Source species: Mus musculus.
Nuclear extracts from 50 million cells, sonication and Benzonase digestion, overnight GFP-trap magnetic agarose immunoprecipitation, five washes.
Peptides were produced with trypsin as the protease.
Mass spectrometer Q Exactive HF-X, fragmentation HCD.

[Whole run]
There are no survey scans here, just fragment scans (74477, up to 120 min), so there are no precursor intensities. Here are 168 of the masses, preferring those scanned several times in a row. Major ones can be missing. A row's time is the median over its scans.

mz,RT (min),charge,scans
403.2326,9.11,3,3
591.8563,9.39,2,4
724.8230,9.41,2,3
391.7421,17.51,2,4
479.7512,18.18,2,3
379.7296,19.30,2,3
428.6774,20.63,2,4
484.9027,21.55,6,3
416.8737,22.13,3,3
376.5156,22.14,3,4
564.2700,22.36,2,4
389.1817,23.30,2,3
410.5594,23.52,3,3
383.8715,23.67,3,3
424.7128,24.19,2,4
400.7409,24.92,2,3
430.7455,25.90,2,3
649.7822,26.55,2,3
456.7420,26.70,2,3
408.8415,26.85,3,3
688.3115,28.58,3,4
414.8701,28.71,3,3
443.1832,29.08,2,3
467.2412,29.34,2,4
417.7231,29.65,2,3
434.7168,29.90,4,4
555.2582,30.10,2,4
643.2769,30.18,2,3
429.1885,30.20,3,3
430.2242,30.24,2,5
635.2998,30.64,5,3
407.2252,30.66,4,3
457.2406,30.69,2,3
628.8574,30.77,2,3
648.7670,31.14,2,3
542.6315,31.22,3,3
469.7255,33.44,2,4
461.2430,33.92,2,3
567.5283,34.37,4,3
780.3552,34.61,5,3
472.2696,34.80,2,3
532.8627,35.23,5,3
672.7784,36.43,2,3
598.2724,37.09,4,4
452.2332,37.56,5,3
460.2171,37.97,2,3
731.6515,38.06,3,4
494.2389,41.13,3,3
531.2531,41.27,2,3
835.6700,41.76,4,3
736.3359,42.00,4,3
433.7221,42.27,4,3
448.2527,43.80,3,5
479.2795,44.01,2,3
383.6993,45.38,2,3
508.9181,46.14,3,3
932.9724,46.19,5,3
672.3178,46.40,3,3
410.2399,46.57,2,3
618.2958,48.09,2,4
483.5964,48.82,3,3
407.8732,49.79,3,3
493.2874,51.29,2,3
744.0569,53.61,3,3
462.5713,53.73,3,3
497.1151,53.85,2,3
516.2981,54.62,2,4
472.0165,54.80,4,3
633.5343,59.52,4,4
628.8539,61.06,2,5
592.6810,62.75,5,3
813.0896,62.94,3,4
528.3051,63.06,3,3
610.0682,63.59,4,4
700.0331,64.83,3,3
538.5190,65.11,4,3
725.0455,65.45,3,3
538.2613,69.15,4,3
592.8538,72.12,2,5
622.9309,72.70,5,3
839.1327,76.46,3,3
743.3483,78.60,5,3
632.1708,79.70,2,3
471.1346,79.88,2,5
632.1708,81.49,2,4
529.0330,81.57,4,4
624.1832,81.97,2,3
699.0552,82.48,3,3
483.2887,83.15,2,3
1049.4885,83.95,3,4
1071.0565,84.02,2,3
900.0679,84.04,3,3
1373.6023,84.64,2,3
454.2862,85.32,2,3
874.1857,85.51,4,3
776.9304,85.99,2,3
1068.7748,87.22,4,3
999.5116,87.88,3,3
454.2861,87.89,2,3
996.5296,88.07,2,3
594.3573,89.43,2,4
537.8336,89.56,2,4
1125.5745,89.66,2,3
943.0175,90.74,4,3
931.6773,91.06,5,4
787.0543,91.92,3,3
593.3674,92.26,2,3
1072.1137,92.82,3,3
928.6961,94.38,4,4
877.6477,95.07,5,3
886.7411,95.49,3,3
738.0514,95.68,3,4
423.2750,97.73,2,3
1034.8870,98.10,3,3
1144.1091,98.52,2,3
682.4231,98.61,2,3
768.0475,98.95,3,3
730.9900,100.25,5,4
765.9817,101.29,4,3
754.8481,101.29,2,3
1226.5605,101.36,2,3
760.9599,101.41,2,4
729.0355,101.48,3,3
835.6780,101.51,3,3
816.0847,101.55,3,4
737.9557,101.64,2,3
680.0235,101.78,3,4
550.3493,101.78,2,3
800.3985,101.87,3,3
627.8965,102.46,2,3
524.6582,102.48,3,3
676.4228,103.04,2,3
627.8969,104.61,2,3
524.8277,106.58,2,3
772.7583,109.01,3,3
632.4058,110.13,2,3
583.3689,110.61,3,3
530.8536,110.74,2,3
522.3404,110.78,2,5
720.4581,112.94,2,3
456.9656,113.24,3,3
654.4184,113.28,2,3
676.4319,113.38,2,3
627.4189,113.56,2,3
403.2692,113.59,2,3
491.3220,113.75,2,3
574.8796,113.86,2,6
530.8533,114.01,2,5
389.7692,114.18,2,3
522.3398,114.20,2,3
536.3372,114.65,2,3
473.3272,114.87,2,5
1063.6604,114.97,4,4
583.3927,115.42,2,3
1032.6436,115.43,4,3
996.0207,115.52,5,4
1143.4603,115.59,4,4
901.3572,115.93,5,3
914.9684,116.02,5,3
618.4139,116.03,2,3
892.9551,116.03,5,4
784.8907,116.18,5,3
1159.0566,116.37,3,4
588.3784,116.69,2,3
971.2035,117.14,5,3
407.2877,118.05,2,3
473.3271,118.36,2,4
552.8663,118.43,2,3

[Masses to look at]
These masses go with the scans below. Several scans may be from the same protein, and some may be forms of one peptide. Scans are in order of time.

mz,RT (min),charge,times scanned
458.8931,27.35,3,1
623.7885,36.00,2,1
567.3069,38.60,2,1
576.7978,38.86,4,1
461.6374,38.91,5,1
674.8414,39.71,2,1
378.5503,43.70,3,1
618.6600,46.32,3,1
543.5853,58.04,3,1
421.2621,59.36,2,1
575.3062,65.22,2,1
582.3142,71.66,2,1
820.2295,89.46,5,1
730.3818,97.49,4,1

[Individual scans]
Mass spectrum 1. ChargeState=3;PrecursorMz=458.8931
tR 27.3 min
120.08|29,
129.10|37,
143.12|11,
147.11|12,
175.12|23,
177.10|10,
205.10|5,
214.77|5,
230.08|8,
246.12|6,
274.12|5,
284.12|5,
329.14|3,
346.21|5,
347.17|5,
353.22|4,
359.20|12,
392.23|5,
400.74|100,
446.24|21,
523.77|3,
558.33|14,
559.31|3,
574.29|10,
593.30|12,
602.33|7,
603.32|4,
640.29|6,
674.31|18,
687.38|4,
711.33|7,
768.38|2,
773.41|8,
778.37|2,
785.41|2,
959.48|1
Proposed peptides:
1) NDVSWSQPGEKK: 90%
Source protein: Phosphatidylinositol-binding clathrin assembly protein (Picalm, Q7M6Y3)
Interpreted peaks:
mz,ion
147.11,y1
558.33,y5
773.41,y7
959.48,y8
523.77,y9++
230.08,b2
329.14,b3
129.10,y1-H2O

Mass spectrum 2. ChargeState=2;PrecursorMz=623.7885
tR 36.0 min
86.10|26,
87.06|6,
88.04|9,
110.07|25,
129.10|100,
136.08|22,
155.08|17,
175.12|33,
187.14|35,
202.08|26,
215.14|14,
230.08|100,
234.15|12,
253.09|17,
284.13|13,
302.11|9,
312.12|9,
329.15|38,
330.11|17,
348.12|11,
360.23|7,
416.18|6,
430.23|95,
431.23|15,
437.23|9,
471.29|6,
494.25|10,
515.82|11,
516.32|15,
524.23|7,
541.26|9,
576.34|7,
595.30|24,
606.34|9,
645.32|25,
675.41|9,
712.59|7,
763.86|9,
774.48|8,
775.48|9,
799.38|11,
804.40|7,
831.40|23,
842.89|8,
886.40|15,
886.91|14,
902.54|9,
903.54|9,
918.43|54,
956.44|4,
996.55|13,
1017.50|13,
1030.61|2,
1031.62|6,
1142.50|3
Relative to scan 1, this peptide measures about 128.10 Da lighter. Recurring here: scan 1's b2 and b3. Shifted by that mass: scan 1's y5 to 430.23 (y4 here), y7 to 645.32 (y6 here), y8 to 831.40 (y7 here).
Proposed peptides:
1) NDVSWSQPGEK: 99%
Source protein: Phosphatidylinositol-binding clathrin assembly protein (Picalm, Q7M6Y3)
Interpreted peaks:
mz,ion
430.23,y4
645.32,y6
831.40,y7
918.43,y8
1017.50,y9
230.08,b2
329.15,b3
416.18,b4
129.10,y1-H2O
541.26,y5-NH3
312.12,b3-NH3
87.06,a1
202.08,a2
284.13,int(PGE)
88.04,D immonium

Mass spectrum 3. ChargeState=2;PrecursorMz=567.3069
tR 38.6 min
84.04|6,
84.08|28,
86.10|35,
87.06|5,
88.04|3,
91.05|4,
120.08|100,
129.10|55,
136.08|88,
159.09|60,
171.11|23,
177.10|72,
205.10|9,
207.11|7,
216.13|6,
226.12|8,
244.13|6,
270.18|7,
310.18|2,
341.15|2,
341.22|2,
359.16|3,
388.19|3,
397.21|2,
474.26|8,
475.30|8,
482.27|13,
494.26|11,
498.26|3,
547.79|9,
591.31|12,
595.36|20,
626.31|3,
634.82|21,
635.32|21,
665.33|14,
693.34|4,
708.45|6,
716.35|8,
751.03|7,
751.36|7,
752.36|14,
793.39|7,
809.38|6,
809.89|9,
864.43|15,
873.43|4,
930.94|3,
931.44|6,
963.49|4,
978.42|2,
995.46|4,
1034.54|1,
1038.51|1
Proposed peptides:
1) VAVAQFSQGAR: 99%
Source protein: Sal-like protein 3 (Sall3, Q62255)
Interpreted peaks:
mz,ion
665.33,y6
793.39,y7
397.21,y7++
864.43,y8
963.49,y9
1034.54,y10
171.11,b2
270.18,b3
341.22,b4
388.19,y7-H2O++
84.04,Q-NH3 immonium
120.08,F immonium

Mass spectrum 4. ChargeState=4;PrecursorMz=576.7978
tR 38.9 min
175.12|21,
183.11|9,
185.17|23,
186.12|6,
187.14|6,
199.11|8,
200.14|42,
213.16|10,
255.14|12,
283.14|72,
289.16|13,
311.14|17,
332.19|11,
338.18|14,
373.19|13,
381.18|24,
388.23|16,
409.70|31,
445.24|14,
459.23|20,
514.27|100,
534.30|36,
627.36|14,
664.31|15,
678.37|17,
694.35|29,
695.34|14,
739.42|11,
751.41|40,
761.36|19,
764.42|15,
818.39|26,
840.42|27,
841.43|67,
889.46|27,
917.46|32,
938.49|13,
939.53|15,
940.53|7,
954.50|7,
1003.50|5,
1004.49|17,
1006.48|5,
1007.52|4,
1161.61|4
Proposed peptides:
1) SHREPGPGVPEGPSGVHIPAGGGR: 90%
Source protein: Thyroid receptor-interacting protein 6 (Trip6, Q9Z1Y4)
Interpreted peaks:
mz,ion
175.12,y1
289.16,y3
514.27,y6
627.36,y7
764.42,y8
1161.61,y13
694.35,y15++
664.31,b6
761.36,b7
381.18,b7++
818.39,b8
409.70,b8++
917.46,b9
459.23,b9++
840.42,y19-H2O++
889.46,y20-NH3++

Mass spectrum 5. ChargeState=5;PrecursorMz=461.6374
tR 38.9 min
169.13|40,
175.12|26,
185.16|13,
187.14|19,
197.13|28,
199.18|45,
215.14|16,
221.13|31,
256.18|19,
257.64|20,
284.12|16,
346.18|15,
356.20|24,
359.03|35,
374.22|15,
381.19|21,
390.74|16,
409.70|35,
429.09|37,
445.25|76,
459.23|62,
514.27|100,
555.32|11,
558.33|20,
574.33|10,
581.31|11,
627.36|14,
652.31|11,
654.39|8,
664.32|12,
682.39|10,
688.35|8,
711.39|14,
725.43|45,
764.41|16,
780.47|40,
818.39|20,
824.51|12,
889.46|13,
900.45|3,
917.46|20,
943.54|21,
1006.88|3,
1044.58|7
Same neutral mass as scan 4, at another charge and at about the same time. Recurring here: that scan's b8, b8++, b9, b9++, y1, y6, y7 and y8.
Proposed peptides:
1) SHREPGPGVPEGPSGVHIPAGGGR: 90%
Source protein: Thyroid receptor-interacting protein 6 (Trip6, Q9Z1Y4)
Interpreted peaks:
mz,ion
175.12,y1
346.18,y4
514.27,y6
257.64,y6++
627.36,y7
764.41,y8
581.31,y13++
664.32,b6
381.19,b7++
818.39,b8
409.70,b8++
917.46,b9
459.23,b9++
889.46,a9
284.12,int(EPG)

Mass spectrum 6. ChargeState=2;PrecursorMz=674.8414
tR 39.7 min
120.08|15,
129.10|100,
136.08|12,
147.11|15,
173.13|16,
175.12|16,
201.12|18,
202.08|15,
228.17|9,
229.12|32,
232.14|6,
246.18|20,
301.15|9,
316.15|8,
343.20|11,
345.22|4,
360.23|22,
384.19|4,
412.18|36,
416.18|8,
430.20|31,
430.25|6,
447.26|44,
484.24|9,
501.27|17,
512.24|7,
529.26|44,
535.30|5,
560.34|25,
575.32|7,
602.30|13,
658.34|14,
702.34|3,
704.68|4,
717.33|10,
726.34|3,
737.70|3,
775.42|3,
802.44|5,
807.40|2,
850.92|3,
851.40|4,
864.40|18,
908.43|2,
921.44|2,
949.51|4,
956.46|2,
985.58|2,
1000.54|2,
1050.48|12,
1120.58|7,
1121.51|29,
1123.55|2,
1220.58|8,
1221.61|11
Proposed peptides:
1) KVAWFDQQNGR: 99%
Source protein: H1.10 linker histone (H1f10, A0A991ENW0)
Interpreted peaks:
mz,ion
175.12,y1
232.14,y2
602.30,y5
717.33,y6
864.40,y7
1050.48,y8
1121.51,y9
1220.58,y10
228.17,b2
120.08,F immonium

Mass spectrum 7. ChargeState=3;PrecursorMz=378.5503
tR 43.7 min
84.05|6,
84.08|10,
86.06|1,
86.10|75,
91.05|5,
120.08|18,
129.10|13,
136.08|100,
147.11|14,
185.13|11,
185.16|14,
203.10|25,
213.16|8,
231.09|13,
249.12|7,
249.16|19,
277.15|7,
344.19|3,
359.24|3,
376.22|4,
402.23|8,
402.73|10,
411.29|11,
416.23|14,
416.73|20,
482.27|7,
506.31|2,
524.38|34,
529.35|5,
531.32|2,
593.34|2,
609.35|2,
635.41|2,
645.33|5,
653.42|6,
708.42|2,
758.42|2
Proposed peptides:
1) VLYLYPTHK: 99%
Source protein: Zinc finger CCCH-type with G patch domain-containing protein (Zgpat, Q8VDM1)
Interpreted peaks:
mz,ion
147.11,y1
482.27,y4
645.33,y5
758.42,y6
213.16,b2
376.22,b3
129.10,y1-H2O
185.16,a2
249.16,int(LY-CO)
277.15,int(LY)
84.08,K-NH3 immonium
86.10,L/I immonium
136.08,Y immonium

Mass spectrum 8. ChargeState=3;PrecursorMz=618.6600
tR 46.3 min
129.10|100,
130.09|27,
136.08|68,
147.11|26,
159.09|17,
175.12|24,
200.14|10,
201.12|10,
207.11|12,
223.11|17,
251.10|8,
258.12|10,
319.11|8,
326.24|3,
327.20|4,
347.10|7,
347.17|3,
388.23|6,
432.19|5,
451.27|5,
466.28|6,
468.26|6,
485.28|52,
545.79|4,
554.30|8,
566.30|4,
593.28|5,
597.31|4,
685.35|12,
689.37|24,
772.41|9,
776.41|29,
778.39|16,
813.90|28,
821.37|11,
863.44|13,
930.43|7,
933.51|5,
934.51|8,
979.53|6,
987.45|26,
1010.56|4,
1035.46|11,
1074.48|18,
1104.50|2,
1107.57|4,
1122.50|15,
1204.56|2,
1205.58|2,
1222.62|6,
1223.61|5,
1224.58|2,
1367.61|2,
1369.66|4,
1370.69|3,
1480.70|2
Relative to scan 6, the neutral mass is about 505.29 Da heavier. Moved by the same mass: scan 6's y5 to 1107.57 (y9 here), y6 to 1222.62 (y10 here), y7 to 1369.66 (y11 here).
Proposed peptides:
1) KVAWFDQQNGRTYLK: 99%
Source protein: H1.10 linker histone (H1f10, A0A991ENW0)
Interpreted peaks:
mz,ion
147.11,y1
979.53,y8
1107.57,y9
554.30,y9++
1222.62,y10
1369.66,y11
685.35,y11++
778.39,y12++
813.90,y13++
863.44,y14++
485.28,b4
129.10,y1-H2O
130.09,y1-NH3
545.79,y9-NH3++
1205.58,y10-NH3
468.26,b4-NH3
258.12,int(AW)
136.08,Y immonium
159.09,W immonium
Likely co-fragmented peptide: YSGSYNDYLR (2+, m/z 619.28): y1 175.12, b2 251.10, y3 451.27, y4 566.30, y7 930.43, y8 987.45, y9 1074.48

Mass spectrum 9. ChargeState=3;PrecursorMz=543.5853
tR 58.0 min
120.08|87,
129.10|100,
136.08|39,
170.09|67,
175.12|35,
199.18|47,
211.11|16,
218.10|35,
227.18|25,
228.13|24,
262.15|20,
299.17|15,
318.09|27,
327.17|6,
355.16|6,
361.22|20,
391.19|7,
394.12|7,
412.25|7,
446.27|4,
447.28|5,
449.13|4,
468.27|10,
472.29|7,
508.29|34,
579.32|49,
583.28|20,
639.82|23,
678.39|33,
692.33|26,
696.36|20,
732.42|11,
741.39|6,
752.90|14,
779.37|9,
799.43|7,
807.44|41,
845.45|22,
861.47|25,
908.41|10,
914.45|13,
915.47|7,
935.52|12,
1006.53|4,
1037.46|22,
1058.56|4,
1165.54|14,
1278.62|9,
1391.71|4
Proposed peptides:
1) NMSDDMKEVAFSVR: 99%
Source protein: Microtubule cross-linking factor 1 (Mtcl1, Q3UHU5)
Interpreted peaks:
mz,ion
175.12,y1
361.22,y3
508.29,y4
579.32,y5
678.39,y6
807.44,y7
935.52,y8
468.27,y8++
692.33,y12++
218.10,a2
318.09,int(SDD)
449.13,int(MSDD)
120.08,F immonium
Likely co-fragmented peptide: LNSGLGQLILKEEMEKESR (4+, m/z 544.29): b2 228.13, y2 262.15, y3 391.19, y6 779.37, y7 908.41, y8 1037.46, y9 1165.54, y11 1391.71

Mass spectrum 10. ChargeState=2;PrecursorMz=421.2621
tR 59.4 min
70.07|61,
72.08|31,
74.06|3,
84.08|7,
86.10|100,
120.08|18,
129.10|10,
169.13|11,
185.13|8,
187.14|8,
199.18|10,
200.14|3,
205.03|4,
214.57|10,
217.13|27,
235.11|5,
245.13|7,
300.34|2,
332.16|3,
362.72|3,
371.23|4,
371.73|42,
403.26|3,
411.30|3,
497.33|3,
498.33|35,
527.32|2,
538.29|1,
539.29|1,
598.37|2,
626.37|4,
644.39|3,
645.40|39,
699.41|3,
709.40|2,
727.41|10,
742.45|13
Proposed peptides:
1) VPFSLLR(+10): 99%
Source protein: Heat shock protein beta-1 (Hspb1, P14602)
Interpreted peaks:
mz,ion
185.13,y1
411.30,y3
498.33,y4
645.40,y5
742.45,y6
371.73,y6++
362.72,y6-H2O++
169.13,a2
217.13,int(PF-CO)
235.11,int(FS)
245.13,int(PF)
332.16,int(PFS)
70.07,P immonium
72.08,V immonium
86.10,L/I immonium
120.08,F immonium

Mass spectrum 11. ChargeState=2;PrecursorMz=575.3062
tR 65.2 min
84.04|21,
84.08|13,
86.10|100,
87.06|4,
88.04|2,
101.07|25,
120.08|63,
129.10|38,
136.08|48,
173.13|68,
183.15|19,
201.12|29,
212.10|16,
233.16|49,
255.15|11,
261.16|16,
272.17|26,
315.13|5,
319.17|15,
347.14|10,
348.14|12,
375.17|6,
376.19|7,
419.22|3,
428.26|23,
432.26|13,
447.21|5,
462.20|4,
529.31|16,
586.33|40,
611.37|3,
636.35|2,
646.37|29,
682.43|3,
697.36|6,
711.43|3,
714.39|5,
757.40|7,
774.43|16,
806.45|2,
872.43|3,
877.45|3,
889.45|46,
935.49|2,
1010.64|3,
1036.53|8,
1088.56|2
Proposed peptides:
1) LFDQAFGVPR: 99%
Source protein: Heat shock protein beta-1 (Hspb1, P14602)
Interpreted peaks:
mz,ion
272.17,y2
428.26,y4
646.37,y6
774.43,y7
889.45,y8
1036.53,y9
261.16,b2
376.19,b3
255.15,y2-NH3
757.40,y7-NH3
872.43,y8-NH3
233.16,a2
315.13,int(DQA)
462.20,int(FDQA)
84.04,Q-NH3 immonium
86.10,L/I immonium
88.04,D immonium
101.07,Q immonium
120.08,F immonium
Likely co-fragmented peptide: SILSKPFKVPIPNYQGPLGSR (4+, m/z 575.33): b2 201.12, y3 319.17, y4 432.26, y5 529.31, y6 586.33, y7 714.39, y8 877.45

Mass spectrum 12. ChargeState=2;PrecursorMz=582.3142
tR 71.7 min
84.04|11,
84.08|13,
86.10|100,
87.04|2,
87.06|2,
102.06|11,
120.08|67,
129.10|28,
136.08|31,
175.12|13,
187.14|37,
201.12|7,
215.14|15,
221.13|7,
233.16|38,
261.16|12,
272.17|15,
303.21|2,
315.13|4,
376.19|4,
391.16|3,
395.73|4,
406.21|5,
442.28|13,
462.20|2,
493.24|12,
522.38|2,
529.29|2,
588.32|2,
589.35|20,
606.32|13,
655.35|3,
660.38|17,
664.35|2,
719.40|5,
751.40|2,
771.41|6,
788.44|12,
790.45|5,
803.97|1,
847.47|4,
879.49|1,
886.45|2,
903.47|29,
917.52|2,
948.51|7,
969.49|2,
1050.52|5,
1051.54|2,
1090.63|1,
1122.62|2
Relative to scan 11, the neutral mass is about 14.02 Da heavier. Recurring here: that scan's b2 and b3. Moved by the same mass: scan 11's y4 to 442.28, y6 to 660.38, y7 to 788.44, y8 to 903.47.
Proposed peptides:
1) LFDQAFGVPR(me): 99%
Source protein: Heat shock protein beta-1 (Hspb1, P14602)
Interpreted peaks:
mz,ion
442.28,y4
589.35,y5
660.38,y6
788.44,y7
903.47,y8
261.16,b2
376.19,b3
771.41,y7-NH3
886.45,y8-NH3
233.16,a2
315.13,int(DQA)
391.16,int(FDQ)
462.20,int(FDQA)
84.04,Q-NH3 immonium
86.10,L/I immonium
120.08,F immonium

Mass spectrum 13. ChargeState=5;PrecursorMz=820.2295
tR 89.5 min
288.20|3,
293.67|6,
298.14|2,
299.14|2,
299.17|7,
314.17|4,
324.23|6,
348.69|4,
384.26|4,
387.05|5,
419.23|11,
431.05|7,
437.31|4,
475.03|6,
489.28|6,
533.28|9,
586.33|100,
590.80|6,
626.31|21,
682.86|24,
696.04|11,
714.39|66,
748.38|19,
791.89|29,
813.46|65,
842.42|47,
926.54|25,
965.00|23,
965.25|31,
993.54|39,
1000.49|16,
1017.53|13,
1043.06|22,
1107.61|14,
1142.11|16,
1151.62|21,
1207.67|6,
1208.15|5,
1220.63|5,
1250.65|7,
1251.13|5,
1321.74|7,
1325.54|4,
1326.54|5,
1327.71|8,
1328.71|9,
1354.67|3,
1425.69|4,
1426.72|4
Proposed peptides:
1) LQGLPPDRGIIRPGSLDAEIDSLTSMLADLDGGRSHAPR: 90%
Source protein: Thyroid receptor-interacting protein 6 (Trip6, Q9Z1Y4)
Interpreted peaks:
mz,ion
419.23,y8++
533.28,y10++
590.80,y11++
626.31,y12++
682.86,y13++
748.38,y14++
791.89,y15++
842.42,y16++
1017.53,y29+++
299.17,b3
993.54,b19++
1107.61,b21++
1207.67,b23++
1142.11,b22-H2O++
314.17,int(AEI)

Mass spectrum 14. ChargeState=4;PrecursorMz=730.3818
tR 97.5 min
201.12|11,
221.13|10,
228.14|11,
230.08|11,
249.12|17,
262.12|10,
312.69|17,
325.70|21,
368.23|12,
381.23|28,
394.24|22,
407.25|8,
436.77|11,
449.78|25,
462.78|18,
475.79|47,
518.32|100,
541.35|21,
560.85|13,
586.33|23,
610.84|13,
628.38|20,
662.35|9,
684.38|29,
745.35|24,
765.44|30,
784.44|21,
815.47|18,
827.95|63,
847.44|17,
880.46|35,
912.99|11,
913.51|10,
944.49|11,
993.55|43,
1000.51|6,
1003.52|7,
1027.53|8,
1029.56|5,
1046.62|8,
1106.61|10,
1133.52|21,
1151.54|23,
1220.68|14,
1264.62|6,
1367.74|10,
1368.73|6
Proposed peptides:
1) ESPVHTTINDGLSSLFNIIDHSPIGVR: 99%
Source protein: Microtubule cross-linking factor 1 (Mtcl1, Q3UHU5)
Interpreted peaks:
mz,ion
541.35,y5
628.38,y6
765.44,y7
880.46,y8
993.55,y9
1220.68,y11
610.84,y11++
1367.74,y12
684.38,y12++
784.44,y14++
827.95,y15++
1151.54,b11
1264.62,b12
847.44,b8-H2O
1133.52,b11-H2O
201.12,int(LS)
228.14,int(IN)
230.08,int(ND)
262.12,int(FN)

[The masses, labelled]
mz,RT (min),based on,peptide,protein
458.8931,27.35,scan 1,NDVSWSQPGEKK,Picalm
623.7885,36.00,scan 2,NDVSWSQPGEK,Picalm
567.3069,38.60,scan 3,VAVAQFSQGAR,Sall3
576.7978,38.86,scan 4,SHREPGPGVPEGPSGVHIPAGGGR,Trip6
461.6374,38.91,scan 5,SHREPGPGVPEGPSGVHIPAGGGR,Trip6
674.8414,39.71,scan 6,KVAWFDQQNGR,H1f10
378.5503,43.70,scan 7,VLYLYPTHK,Zgpat
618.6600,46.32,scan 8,KVAWFDQQNGRTYLK,H1f10
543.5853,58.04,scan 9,NMSDDMKEVAFSVR,Mtcl1
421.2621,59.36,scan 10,VPFSLLR(+10),Hspb1
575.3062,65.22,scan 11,LFDQAFGVPR,Hspb1
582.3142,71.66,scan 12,LFDQAFGVPR(me),Hspb1
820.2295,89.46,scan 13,LQGLPPDRGIIRPGSLDAEIDSLTSMLADLDGGRSHAPR,Trip6
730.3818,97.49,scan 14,ESPVHTTINDGLSSLFNIIDHSPIGVR,Mtcl1

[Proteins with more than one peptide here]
- Scans 1 and 2: 2 peptides of Phosphatidylinositol-binding clathrin assembly protein (Picalm, Q7M6Y3). These scans cover residues 560-571 of its 660 residues.
- Scans 4, 5 and 13: 2 peptides of Thyroid receptor-interacting protein 6 (Trip6, Q9Z1Y4). These scans cover residues 78-116 and 219-242 of its 480 residues.
- Scans 6 and 8: 2 peptides of H1.10 linker histone (H1f10, A0A991ENW0). These scans cover residues 126-140 of its 239 residues.
- Scans 9 and 14: 2 peptides of Microtubule cross-linking factor 1 (Mtcl1, Q3UHU5). These scans cover residues 1592-1605 and 1745-1771 of its 1945 residues.
- Scans 10, 11 and 12: 2 peptides of Heat shock protein beta-1 (Hspb1, P14602). These scans cover residues 6-12 and 29-38 of its 209 residues.